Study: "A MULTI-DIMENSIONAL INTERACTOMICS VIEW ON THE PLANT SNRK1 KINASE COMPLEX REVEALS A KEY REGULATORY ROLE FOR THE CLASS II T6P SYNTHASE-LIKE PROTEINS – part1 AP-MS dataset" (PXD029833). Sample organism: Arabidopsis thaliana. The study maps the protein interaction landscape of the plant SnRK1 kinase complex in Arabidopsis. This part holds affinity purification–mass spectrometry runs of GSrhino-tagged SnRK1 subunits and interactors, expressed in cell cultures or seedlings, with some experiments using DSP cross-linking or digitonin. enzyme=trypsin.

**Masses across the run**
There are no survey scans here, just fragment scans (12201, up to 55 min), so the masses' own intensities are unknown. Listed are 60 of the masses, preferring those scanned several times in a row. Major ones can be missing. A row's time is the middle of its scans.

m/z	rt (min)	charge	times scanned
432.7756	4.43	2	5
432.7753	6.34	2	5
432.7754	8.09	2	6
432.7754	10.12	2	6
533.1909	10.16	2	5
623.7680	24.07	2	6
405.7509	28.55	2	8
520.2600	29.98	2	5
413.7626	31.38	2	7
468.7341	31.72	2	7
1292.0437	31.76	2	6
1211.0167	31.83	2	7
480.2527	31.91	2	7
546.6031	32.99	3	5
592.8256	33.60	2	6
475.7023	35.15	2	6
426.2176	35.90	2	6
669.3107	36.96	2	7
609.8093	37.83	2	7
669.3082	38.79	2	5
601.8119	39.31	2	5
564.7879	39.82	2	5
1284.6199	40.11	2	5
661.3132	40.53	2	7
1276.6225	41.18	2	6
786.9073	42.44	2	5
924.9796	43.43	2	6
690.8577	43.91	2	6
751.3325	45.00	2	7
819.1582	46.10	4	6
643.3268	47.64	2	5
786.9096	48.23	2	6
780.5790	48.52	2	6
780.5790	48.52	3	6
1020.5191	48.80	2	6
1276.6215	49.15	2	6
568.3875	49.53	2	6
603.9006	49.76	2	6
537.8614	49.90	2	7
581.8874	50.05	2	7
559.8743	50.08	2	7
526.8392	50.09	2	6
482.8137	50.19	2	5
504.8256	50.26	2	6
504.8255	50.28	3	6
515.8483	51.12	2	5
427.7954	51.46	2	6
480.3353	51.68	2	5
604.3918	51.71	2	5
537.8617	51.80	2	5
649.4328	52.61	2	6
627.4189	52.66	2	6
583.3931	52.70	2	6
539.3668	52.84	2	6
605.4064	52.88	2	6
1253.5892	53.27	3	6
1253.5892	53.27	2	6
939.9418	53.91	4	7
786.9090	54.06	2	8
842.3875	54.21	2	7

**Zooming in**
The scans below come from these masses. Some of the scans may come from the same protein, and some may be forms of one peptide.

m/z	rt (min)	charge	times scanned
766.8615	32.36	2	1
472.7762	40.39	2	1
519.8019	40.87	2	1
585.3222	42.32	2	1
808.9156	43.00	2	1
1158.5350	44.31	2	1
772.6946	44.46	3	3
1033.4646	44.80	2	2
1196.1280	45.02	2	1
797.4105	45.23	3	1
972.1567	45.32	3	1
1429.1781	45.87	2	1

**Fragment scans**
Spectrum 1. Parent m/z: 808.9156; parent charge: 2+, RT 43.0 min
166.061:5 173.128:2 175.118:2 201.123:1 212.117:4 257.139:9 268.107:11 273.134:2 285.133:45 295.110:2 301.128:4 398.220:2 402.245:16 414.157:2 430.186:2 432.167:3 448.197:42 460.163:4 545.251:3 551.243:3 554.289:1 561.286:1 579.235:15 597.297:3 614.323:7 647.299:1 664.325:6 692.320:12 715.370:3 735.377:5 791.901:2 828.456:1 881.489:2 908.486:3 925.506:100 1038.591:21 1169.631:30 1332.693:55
Fragment annotation: 175.118 = y1 +R, 402.245 = y4 +LGG, 614.323 = y6 +PD, 715.370 = y7 +T, 828.456 = y8 +L, 925.506 = y9 +P, 1038.591 = y10 +L, 1169.631 = y11 +M, 1332.693 = y12 +Y, 735.377 = y13 2+ +H, 285.133 = b2 +FH, 448.197 = b3 +Y, 579.235 = b4 +M, 692.320 = b5 +L, 597.297 = y6-NH3, 908.486 = y9-NH3, 430.186 = b3-H2O, 257.139 = a2, 551.243 = a4, 664.325 = a5, 273.134 = internal HY-CO, 295.110 = internal YM, 301.128 = internal HY, 432.167 = internal HYM, 545.251 = internal HYML
Best hit: FHYMLPLTPDLGGR (99%)
From: Alpha,alpha-trehalose-phosphate synthase [UDP-forming] 5 (TPS5, O23617)

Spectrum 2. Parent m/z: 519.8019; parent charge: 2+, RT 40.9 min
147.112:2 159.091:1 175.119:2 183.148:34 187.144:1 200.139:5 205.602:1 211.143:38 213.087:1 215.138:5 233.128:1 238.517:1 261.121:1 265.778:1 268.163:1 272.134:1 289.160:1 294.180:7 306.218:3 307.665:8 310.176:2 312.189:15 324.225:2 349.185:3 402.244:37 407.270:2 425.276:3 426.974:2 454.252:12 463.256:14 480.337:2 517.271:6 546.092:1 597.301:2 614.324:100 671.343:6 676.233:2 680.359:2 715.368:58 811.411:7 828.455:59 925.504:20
Against scan 1, this peptide measures about 578.23 Da lighter. The peaks in common include scan 1's y1, y4, y6, y7, y8 and y9.
Fragment annotation: 175.119 = y1 +R, 289.160 = y3 +GG, 402.244 = y4 +L, 517.271 = y5 +D, 614.324 = y6 +P, 307.665 = y6 2+, 715.368 = y7 +T, 828.455 = y8 +L, 925.504 = y9 +P, 463.256 = y9 2+, 211.143 = b2 +LP, 324.225 = b3 +L, 425.276 = b4 +T, 272.134 = y3-NH3, 597.301 = y6-NH3, 349.185 = y7-H2O 2+, 454.252 = y9-H2O 2+, 306.218 = b3-H2O, 407.270 = b4-H2O, 183.148 = a2, 187.144 = internal LT-CO, 213.087 = internal PD, 215.138 = internal LT, 294.180 = internal PLT-H2O, 312.189 = internal PLT
Best hit: LPLTPDLGGR (99%)
From: Alpha,alpha-trehalose-phosphate synthase [UDP-forming] 5 (TPS5, O23617)

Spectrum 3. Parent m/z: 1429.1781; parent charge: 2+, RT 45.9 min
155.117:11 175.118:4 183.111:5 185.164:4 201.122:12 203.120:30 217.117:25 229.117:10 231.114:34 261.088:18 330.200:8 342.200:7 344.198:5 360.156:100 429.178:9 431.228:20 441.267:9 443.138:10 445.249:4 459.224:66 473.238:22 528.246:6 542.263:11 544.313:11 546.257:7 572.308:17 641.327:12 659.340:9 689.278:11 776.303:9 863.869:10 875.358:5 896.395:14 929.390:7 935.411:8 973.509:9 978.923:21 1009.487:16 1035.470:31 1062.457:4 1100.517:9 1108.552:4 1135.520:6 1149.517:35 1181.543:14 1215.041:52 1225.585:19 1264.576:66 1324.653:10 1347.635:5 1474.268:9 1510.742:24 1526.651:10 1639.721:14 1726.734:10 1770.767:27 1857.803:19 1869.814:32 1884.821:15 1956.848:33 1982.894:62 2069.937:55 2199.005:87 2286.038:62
Fragment annotation: 217.117 = y2 +PT, 330.200 = y3 +L, 973.509 = y8, 1225.585 = y10 +HD, 1324.653 = y11 +V, 1510.742 = y12 +W, 2199.005 = y18, 2286.038 = y19 +S, 231.114 = b2 +VM, 360.156 = b3 +E, 459.224 = b4 +V, 572.308 = b5 +I, 659.340 = b6 +S, 1884.821 = b16, 1149.517 = b19 2+ +YHL, 1215.041 = b20 2+ +M, 1264.576 = b21 2+ +V, 641.327 = b6-H2O, 203.120 = a2, 431.228 = a4, 544.313 = a5, 183.111 = internal IS-H2O, 201.122 = internal IS, 229.117 = internal EV, 261.088 = internal ME, 342.200 = internal EVI, 344.198 = internal LMV, 443.138 = internal PDDD, 473.238 = internal MEVI
Best hit: VMEVISPDDDFVWVHDYHLMVLPT (99%)
From: Alpha,alpha-trehalose-phosphate synthase [UDP-forming] 5 (TPS5, O23617)

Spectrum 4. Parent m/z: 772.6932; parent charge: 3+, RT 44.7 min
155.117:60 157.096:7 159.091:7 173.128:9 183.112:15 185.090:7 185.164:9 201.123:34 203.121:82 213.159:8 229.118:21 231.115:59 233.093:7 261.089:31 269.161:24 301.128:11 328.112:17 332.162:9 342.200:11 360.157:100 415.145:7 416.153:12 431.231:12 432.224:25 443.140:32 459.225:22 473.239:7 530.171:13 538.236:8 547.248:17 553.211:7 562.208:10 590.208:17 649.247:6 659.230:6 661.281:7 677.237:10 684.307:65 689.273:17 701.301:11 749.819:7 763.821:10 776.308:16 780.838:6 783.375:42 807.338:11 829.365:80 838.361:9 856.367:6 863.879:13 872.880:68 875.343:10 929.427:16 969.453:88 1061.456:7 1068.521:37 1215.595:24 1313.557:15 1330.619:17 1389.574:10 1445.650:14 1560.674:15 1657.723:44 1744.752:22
Relative to scan 3, the neutral mass is about 541.28 Da lighter. Shared peaks include scan 3's b2, b3 and b4. Shifted by that mass: scan 3's y8 to 432.224 (y3 here), y10 to 684.307 (y5 here), y11 to 783.375 (y6 here), y12 to 969.453 (y7 here), y18 to 1657.723 (y13 here).
Fragment annotation: 269.161 = y2 +HL, 432.224 = y3 +Y, 547.248 = y4 +D, 684.307 = y5 +H, 783.375 = y6 +V, 969.453 = y7 +W, 1068.521 = y8 +V, 1215.595 = y9 +F, 1330.619 = y10 +D, 1445.650 = y11 +D, 1560.674 = y12 +D, 780.838 = y12 2+, 1657.723 = y13 +P, 829.365 = y13 2+, 1744.752 = y14 +S, 872.880 = y14 2+, 929.427 = y15 2+ +I, 231.115 = b2 +VM, 360.157 = b3 +E, 459.225 = b4 +V, 863.879 = y14-H2O 2+, 203.121 = a2, 332.162 = a3, 431.231 = a4, 157.096 = internal SP-CO, 173.128 = internal IS-CO, 183.112 = internal IS-H2O, 185.090 = internal SP, 185.164 = internal VI-CO, 201.123 = internal IS, 213.159 = internal VI, 229.118 = internal EV, 233.093 = internal ME-CO, 261.089 = internal ME, 301.128 = internal YH, 328.112 = internal PDD, 342.200 = internal EVI, 415.145 = internal SPDD, 416.153 = internal HDY, 443.140 = internal PDDD, 473.239 = internal MEVI, 538.236 = internal WVHD, 553.211 = internal HDYH, 590.208 = internal PDDDF, 689.273 = internal PDDDFV, 159.091 = W immonium
Best hit: VMEVISPDDDFVWVHDYHL (99%)
From: Alpha,alpha-trehalose-phosphate synthase [UDP-forming] 5 (TPS5, O23617)

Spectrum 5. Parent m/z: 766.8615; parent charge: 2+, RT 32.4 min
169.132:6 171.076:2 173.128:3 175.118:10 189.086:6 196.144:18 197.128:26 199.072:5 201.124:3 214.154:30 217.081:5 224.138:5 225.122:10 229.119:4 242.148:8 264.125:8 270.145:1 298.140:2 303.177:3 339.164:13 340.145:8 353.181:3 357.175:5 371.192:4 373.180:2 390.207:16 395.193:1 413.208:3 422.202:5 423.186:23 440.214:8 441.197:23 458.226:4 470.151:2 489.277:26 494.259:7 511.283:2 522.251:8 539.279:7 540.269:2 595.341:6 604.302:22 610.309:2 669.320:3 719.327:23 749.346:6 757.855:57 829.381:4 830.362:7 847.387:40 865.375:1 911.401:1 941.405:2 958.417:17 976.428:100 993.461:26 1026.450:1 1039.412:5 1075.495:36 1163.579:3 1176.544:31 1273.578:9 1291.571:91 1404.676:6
Fragment annotation: 175.118 = y1 +R, 303.177 = y2 +Q, 390.207 = y3 +S, 489.277 = y4 +V, 604.302 = y5 +D, 719.327 = y6 +D, 847.387 = y7 +Q, 976.428 = y8 +E, 1075.495 = y9 +V, 1176.544 = y10 +T, 1291.571 = y11 +D, 242.148 = b2 +QI, 357.175 = b3 +D, 458.226 = b4 +T, 373.180 = y3-NH3, 829.381 = y7-H2O, 830.362 = y7-NH3, 958.417 = y8-H2O, 224.138 = b2-H2O, 225.122 = b2-NH3, 339.164 = b3-H2O, 340.145 = b3-NH3, 440.214 = b4-H2O, 441.197 = b4-NH3, 539.279 = b5-H2O, 540.269 = b5-NH3, 911.401 = b8-H2O, 214.154 = a2, 757.855 = parent-H2O 2+, 173.128 = internal TV-CO, 189.086 = internal DT-CO, 199.072 = internal DT-H2O, 201.124 = internal TV, 217.081 = internal DT, 229.119 = internal ID
Best hit: QIDTVEQDDVSQR (99%)
From: Alpha,alpha-trehalose-phosphate synthase [UDP-forming] 5 (TPS5, O23617)

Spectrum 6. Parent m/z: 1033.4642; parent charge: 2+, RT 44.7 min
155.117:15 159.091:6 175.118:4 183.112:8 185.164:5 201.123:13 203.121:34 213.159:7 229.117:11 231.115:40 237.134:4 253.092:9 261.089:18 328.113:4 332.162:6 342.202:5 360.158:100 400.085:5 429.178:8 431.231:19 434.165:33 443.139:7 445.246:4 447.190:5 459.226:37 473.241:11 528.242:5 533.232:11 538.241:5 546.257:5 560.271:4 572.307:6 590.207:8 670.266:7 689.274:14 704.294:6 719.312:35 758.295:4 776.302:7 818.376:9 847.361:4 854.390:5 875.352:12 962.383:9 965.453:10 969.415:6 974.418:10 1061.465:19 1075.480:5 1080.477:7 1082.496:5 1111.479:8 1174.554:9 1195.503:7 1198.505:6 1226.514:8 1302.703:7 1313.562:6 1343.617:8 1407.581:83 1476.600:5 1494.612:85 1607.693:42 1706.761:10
Against scan 4, this peptide measures about 250.14 Da lighter. The peaks in common include scan 4's b2, b3 and b4. Moved by the same mass: scan 4's y5 to 434.165 (y3 here), y6 to 533.232 (y4 here), y7 to 719.312 (y5 here), y8 to 818.376 (y6 here), y9 to 965.453 (y7 here).
Fragment annotation: 434.165 = y3 +HDY, 533.232 = y4 +V, 719.312 = y5 +W, 818.376 = y6 +V, 965.453 = y7 +F, 1080.477 = y8 +D, 1195.503 = y9 +D, 1407.581 = y11 +PD, 704.294 = y11 2+, 1494.612 = y12 +S, 1607.693 = y13 +I, 1706.761 = y14 +V, 231.115 = b2 +VM, 360.158 = b3 +E, 459.226 = b4 +V, 572.307 = b5 +I, 1476.600 = y12-H2O, 203.121 = a2, 332.162 = a3, 431.231 = a4, 183.112 = internal IS-H2O, 185.164 = internal VI-CO, 201.123 = internal IS, 213.159 = internal VI, 229.117 = internal EV, 237.134 = internal VH, 253.092 = internal HD, 261.089 = internal ME, 328.113 = internal PDD, 342.202 = internal EVI, 443.139 = internal PDDD, 473.241 = internal MEVI, 538.241 = internal WVHD, 590.207 = internal PDDDF, 689.274 = internal PDDDFV, 159.091 = W immonium
Best hit: VMEVISPDDDFVWVHDY (99%)
From: Alpha,alpha-trehalose-phosphate synthase [UDP-forming] 5 (TPS5, O23617)

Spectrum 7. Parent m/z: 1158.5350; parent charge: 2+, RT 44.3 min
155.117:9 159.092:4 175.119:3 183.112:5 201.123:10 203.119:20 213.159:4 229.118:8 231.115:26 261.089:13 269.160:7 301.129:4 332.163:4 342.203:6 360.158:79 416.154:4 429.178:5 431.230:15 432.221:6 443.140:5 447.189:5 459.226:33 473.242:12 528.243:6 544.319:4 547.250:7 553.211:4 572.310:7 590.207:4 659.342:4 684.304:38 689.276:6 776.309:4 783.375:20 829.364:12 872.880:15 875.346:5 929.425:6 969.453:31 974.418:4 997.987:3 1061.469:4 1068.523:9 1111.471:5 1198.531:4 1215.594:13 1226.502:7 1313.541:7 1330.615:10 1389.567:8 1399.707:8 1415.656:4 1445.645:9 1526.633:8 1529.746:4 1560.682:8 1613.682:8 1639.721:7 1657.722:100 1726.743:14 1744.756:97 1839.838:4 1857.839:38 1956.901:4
Same neutral mass as scan 4, in a different charge state and at about the same time. The peaks in common include that scan's y10, y11, y12, y13, y13 2+, y14, y14 2+ and y15 2+.
Fragment annotation: 269.160 = y2 +HL, 432.221 = y3 +Y, 547.250 = y4 +D, 684.304 = y5 +H, 783.375 = y6 +V, 969.453 = y7 +W, 1068.523 = y8 +V, 1215.594 = y9 +F, 1330.615 = y10 +D, 1445.645 = y11 +D, 1560.682 = y12 +D, 1657.722 = y13 +P, 829.364 = y13 2+, 1744.756 = y14 +S, 872.880 = y14 2+, 1857.839 = y15 +I, 929.425 = y15 2+, 1956.901 = y16 +V, 231.115 = b2 +VM, 360.158 = b3 +E, 459.226 = b4 +V, 572.310 = b5 +I, 659.342 = b6 +S, 1639.721 = y13-H2O, 1726.743 = y14-H2O, 1839.838 = y15-H2O, 203.119 = a2, 332.163 = a3, 431.230 = a4, 183.112 = internal IS-H2O, 201.123 = internal IS, 213.159 = internal VI, 229.118 = internal EV, 261.089 = internal ME, 301.129 = internal YH, 342.203 = internal EVI, 416.154 = internal HDY, 443.140 = internal PDDD, 473.242 = internal MEVI, 553.211 = internal HDYH, 590.207 = internal PDDDF, 689.276 = internal PDDDFV, 159.092 = W immonium
Best hit: VMEVISPDDDFVWVHDYHL (99%)
From: Alpha,alpha-trehalose-phosphate synthase [UDP-forming] 5 (TPS5, O23617)

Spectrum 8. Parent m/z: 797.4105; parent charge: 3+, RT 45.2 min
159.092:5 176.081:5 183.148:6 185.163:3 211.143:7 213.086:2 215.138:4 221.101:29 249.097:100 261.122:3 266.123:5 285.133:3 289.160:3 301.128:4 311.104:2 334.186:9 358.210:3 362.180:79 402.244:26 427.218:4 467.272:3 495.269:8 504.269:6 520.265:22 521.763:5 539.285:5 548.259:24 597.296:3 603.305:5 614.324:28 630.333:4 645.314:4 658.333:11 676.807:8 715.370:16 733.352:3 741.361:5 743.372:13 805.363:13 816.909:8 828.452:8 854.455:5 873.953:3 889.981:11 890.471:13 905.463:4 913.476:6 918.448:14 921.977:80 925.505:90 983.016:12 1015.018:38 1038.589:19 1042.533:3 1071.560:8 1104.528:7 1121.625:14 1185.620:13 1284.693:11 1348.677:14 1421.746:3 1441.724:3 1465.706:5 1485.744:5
Relative to scan 1, this peptide measures about 773.39 Da heavier. The peaks in common include scan 1's y4, y6, y7, y8, y9 and y10. Shifted by that mass: that scan's b5 to 1465.706 (b11 here).
Fragment annotation: 289.160 = y3 +GGR, 402.244 = y4 +L, 614.324 = y6 +PD, 715.370 = y7 +T, 828.452 = y8 +L, 925.505 = y9 +P, 1038.589 = y10 +L, 1185.620 = y11 +M[Oxidation], 1348.677 = y12 +Y, 1485.744 = y13 +H, 743.372 = y13 2+, 816.909 = y14 2+ +F, 921.977 = y16 2+ +PL, 1015.018 = y17 2+ +W, 1071.560 = y18 2+ +L, 249.097 = b2 +[Gln->pyro-Glu]-QH, 362.180 = b3 +L, 548.259 = b4 +W, 645.314 = b5 +P, 905.463 = b7 +LF, 521.763 = b8 2+ +H, 676.807 = b10 2+ +YM[Oxidation], 1465.706 = b11 +L, 733.352 = b11 2+, 597.296 = y6-NH3, 1121.625 = y11-CH4SO, 1284.693 = y12-CH4SO, 1421.746 = y13-CH4SO, 889.981 = y16-CH4SO 2+, 983.016 = y17-CH4SO 2+, 266.123 = b4-NH3 2+, 741.361 = b6-NH3, 221.101 = a2, 334.186 = a3, 520.265 = a4, 183.148 = internal PL-CO, 211.143 = internal PL, 213.086 = internal PD, 215.138 = internal LT, 285.133 = internal FH, 301.128 = internal HY, 311.104 = internal YM[Oxidation], 358.210 = internal PLF, 427.218 = internal LTPD, 495.269 = internal PLFH, 658.333 = internal PLFHY, 805.363 = internal PLFHYM[Oxidation], 159.092 = W immonium
Best hit: [Gln->pyro-Glu]-QHLWPLFHYM[Oxidation]LPLTPDLGGR (99%)
From: Alpha,alpha-trehalose-phosphate synthase [UDP-forming] 5 (TPS5, O23617)

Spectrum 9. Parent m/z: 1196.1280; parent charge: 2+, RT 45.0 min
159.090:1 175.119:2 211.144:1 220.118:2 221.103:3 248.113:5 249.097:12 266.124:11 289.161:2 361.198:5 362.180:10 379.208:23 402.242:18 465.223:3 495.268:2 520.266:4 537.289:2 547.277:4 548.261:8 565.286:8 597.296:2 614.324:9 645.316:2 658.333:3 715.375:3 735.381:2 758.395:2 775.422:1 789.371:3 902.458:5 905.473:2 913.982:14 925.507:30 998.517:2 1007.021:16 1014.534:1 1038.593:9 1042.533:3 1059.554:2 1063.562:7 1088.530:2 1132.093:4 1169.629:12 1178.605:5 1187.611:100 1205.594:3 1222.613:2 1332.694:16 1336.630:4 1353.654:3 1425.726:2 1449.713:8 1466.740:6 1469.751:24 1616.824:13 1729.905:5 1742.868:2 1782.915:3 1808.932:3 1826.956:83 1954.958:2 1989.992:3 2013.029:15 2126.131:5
Against scan 1, this peptide measures about 774.42 Da heavier. Shared peaks include that scan's y4, y6, y7, y9, y10, y11, y12 and y13 2+. Shifted by that mass: scan 1's b2 to 1059.554 (b8 here), b3 to 1222.613 (b9 here), b4 to 1353.654 (b10 here), b5 to 1466.740 (b11 here).
Fragment annotation: 175.119 = y1 +R, 289.161 = y3 +GG, 402.242 = y4 +L, 614.324 = y6 +PD, 715.375 = y7 +T, 925.507 = y9 +PL, 1038.593 = y10 +L, 1169.629 = y11 +M, 1332.694 = y12 +Y, 1469.751 = y13 +H, 735.381 = y13 2+, 1616.824 = y14 +F, 1729.905 = y15 +L, 1826.956 = y16 +P, 913.982 = y16 2+, 2013.029 = y17 +W, 1007.021 = y17 2+, 2126.131 = y18 +L, 1063.562 = y18 2+, 1132.093 = y19 2+ +H, 266.124 = b2 +QH, 379.208 = b3 +L, 565.286 = b4 +W, 775.422 = b6 +PL, 1059.554 = b8 +FH, 1222.613 = b9 +Y, 1353.654 = b10 +M, 1466.740 = b11 +L, 1989.992 = b16, 597.296 = y6-NH3, 658.333 = y12-NH3 2+, 1808.932 = y16-H2O, 998.517 = y17-NH3 2+, 248.113 = b2-H2O, 249.097 = b2-NH3, 361.198 = b3-H2O, 362.180 = b3-NH3, 547.277 = b4-H2O, 548.261 = b4-NH3, 645.316 = b5-NH3, 758.395 = b6-NH3, 1205.594 = b9-NH3, 1336.630 = b10-NH3, 1449.713 = b11-NH3, 537.289 = a4, 1187.611 = parent-NH3 2+, 211.144 = internal PL, 495.268 = internal PLFH, 789.371 = internal PLFHYM, 159.090 = W immonium
Best hit: QHLWPLFHYMLPLTPDLGGR (99%)
From: Alpha,alpha-trehalose-phosphate synthase [UDP-forming] 5 (TPS5, O23617)

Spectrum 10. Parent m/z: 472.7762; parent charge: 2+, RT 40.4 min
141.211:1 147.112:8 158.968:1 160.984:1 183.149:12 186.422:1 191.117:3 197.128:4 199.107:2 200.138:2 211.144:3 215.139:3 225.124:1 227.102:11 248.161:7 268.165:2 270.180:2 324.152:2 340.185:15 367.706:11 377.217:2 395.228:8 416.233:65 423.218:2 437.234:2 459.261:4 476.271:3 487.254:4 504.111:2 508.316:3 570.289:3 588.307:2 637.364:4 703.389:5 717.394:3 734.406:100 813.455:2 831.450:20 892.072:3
Fragment annotation: 147.112 = y1 +K, 248.161 = y2 +T, 395.228 = y3 +F, 508.316 = y4 +L, 734.406 = y6 +PE, 367.706 = y6 2+, 831.450 = y7 +P, 416.233 = y7 2+, 211.144 = b2 +IP, 437.234 = b4 +PE, 377.217 = y3-H2O, 813.455 = y7-H2O, 183.149 = a2, 199.107 = internal PE-CO, 227.102 = internal PE, 324.152 = internal PPE, 340.185 = internal PEL, 487.254 = internal PELF
Best hit: IPPELFTK (99%)
From: Alpha,alpha-trehalose-phosphate synthase [UDP-forming] 5 (TPS5, O23617)

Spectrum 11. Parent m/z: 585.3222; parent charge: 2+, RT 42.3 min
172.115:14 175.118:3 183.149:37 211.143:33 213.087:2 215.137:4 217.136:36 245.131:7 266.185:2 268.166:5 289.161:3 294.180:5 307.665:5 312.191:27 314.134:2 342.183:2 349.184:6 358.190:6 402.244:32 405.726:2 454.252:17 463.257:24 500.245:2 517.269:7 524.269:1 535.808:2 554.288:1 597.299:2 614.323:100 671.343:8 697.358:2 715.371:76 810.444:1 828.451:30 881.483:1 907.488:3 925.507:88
Against scan 2, the neutral mass is about 131.04 Da heavier. The peaks in common include that scan's y4, y5, y6, y6 2+, y7, y8, y9 and y9 2+. Moved by the same mass: that scan's b2 to 342.183 (b3 here).
Fragment annotation: 175.118 = y1 +R, 289.161 = y3 +GG, 402.244 = y4 +L, 517.269 = y5 +D, 614.323 = y6 +P, 307.665 = y6 2+, 715.371 = y7 +T, 358.190 = y7 2+, 828.451 = y8 +L, 925.507 = y9 +P, 463.257 = y9 2+, 245.131 = b2 +ML, 342.183 = b3 +P, 881.483 = b8, 500.245 = y5-NH3, 597.299 = y6-NH3, 697.358 = y7-H2O, 349.184 = y7-H2O 2+, 810.444 = y8-H2O, 405.726 = y8-H2O 2+, 907.488 = y9-H2O, 454.252 = y9-H2O 2+, 217.136 = a2, 183.149 = internal LP-CO, 211.143 = internal LP, 213.087 = internal PD, 215.137 = internal LT, 294.180 = internal PLT-H2O, 312.191 = internal PLT, 314.134 = internal TPD, 524.269 = internal PLTPD
Best hit: MLPLTPDLGGR (99%)
From: Alpha,alpha-trehalose-phosphate synthase [UDP-forming] 5 (TPS5, O23617)

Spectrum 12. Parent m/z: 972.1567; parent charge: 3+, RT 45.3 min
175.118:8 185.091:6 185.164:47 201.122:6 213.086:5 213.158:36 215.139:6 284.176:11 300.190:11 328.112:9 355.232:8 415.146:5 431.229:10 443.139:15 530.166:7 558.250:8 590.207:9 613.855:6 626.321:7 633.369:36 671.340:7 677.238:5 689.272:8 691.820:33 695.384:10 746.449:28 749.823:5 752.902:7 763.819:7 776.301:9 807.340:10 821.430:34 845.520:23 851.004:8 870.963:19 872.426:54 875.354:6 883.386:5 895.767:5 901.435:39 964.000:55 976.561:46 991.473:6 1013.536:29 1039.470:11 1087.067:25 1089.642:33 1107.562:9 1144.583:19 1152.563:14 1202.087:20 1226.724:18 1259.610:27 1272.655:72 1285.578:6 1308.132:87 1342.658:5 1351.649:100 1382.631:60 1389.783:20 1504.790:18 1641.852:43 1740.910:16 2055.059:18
Fragment annotation: 175.118 = y1 +R, 633.369 = y5, 746.449 = y6 +L, 845.520 = y7 +V, 976.561 = y8 +M, 1089.642 = y9 +L, 613.855 = y10 2+ +H, 695.384 = y11 2+ +Y, 1504.790 = y12 +D, 752.902 = y12 2+, 1641.852 = y13 +H, 821.430 = y13 2+, 1740.910 = y14 +V, 870.963 = y14 2+, 964.000 = y15 2+ +W, 1013.536 = y16 2+ +V, 1087.067 = y17 2+ +F, 1144.583 = y18 2+ +D, 1202.087 = y19 2+ +D, 1259.610 = y20 2+ +D, 1308.132 = y21 2+ +P, 872.426 = y21 3+, 1351.649 = y22 2+ +S, 901.435 = y22 3+, 213.158 = b2 +VI, 300.190 = b3 +S, 1342.658 = y22-H2O 2+, 185.164 = a2, 185.091 = internal SP, 201.122 = internal IS, 213.086 = internal PD, 328.112 = internal PDD, 415.146 = internal SPDD, 443.139 = internal PDDD, 590.207 = internal PDDDF, 689.272 = internal PDDDFV
Best hit: VISPDDDFVWVHDYHLMVLPTFLR (99%)
From: Alpha,alpha-trehalose-phosphate synthase [UDP-forming] 5 (TPS5, O23617)

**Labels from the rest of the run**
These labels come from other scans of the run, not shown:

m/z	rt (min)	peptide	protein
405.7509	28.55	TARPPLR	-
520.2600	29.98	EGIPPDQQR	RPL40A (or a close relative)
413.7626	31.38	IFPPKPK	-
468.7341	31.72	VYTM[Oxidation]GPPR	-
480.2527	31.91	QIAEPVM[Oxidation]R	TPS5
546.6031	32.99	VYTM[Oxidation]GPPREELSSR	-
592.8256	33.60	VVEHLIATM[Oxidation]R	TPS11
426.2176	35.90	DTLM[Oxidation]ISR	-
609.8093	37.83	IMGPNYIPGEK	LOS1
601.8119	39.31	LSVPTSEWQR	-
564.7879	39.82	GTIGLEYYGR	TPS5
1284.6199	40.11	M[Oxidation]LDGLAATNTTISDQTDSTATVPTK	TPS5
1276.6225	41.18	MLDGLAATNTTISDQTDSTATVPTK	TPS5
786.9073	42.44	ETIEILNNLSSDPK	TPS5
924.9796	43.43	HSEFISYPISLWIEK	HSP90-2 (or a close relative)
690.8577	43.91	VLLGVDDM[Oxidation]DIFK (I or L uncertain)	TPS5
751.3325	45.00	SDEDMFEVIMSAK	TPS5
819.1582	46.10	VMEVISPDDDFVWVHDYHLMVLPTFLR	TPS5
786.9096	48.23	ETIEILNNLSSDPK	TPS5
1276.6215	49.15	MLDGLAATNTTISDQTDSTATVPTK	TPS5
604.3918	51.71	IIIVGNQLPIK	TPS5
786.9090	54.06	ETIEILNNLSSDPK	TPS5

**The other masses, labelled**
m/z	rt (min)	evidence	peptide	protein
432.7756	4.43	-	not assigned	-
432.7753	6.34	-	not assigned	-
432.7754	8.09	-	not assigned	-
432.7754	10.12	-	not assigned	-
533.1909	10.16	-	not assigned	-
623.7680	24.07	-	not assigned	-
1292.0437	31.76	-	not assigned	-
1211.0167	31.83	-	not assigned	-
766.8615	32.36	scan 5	QIDTVEQDDVSQR	TPS5
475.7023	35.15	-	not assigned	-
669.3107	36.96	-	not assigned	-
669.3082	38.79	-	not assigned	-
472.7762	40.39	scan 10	IPPELFTK	TPS5
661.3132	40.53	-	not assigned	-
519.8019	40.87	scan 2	LPLTPDLGGR	TPS5
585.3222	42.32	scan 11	MLPLTPDLGGR	TPS5
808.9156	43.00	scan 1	FHYMLPLTPDLGGR	TPS5
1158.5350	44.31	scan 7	VMEVISPDDDFVWVHDYHL	TPS5
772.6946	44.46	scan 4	VMEVISPDDDFVWVHDYHL	TPS5
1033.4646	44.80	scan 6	VMEVISPDDDFVWVHDY	TPS5
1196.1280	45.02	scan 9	QHLWPLFHYMLPLTPDLGGR	TPS5
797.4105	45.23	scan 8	[Gln->pyro-Glu]-QHLWPLFHYM[Oxidation]LPLTPDLGGR	TPS5
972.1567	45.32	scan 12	VISPDDDFVWVHDYHLMVLPTFLR	TPS5
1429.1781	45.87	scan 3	VMEVISPDDDFVWVHDYHLMVLPT	TPS5
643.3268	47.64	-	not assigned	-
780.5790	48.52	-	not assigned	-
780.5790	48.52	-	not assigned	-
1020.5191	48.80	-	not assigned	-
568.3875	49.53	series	likely a PEG-type polymer or detergent, in a series with steps of C2H4O	-
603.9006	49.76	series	likely a PEG-type polymer or detergent, in a series with steps of C2H4O	-
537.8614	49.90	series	likely a PEG-type polymer or detergent, in a series with steps of C2H4O	-
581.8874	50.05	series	likely a PEG-type polymer or detergent, in a series with steps of C2H4O	-
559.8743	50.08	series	likely a PEG-type polymer or detergent, in a series with steps of C2H4O	-
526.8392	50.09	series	likely a PEG-type polymer or detergent, in a series with steps of C2H4O	-
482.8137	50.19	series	likely a PEG-type polymer or detergent, in a series with steps of C2H4O	-
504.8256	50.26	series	likely a PEG-type polymer or detergent, in a series with steps of C2H4O	-
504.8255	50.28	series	likely a PEG-type polymer or detergent, in a series with steps of C2H4O	-
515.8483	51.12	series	likely a PEG-type polymer or detergent, in a series with steps of C2H4O	-
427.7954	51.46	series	likely a PEG-type polymer or detergent, in a series with steps of C2H4O	-
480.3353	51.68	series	likely a PEG-type polymer or detergent, in a series with steps of C2H4O	-
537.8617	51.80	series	likely a PEG-type polymer or detergent, in a series with steps of C2H4O	-
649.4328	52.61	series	likely a PEG-type polymer or detergent, in a series with steps of C2H4O	-
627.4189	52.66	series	likely a PEG-type polymer or detergent, in a series with steps of C2H4O	-
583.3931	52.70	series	likely a PEG-type polymer or detergent, in a series with steps of C2H4O	-
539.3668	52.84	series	likely a PEG-type polymer or detergent, in a series with steps of C2H4O	-
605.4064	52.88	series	likely a PEG-type polymer or detergent, in a series with steps of C2H4O	-
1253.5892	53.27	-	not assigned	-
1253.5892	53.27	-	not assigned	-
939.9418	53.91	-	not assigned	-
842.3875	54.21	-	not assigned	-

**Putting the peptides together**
- Scans 1, 2, 3, 4, 5, 6, 7, 8, 9, 10, 11 and 12: 10 peptides of Alpha,alpha-trehalose-phosphate synthase [UDP-forming] 5 (TPS5, O23617). These scans cover residues 113-125, 137-144, 152-171 and 191-217 of its 862 residues.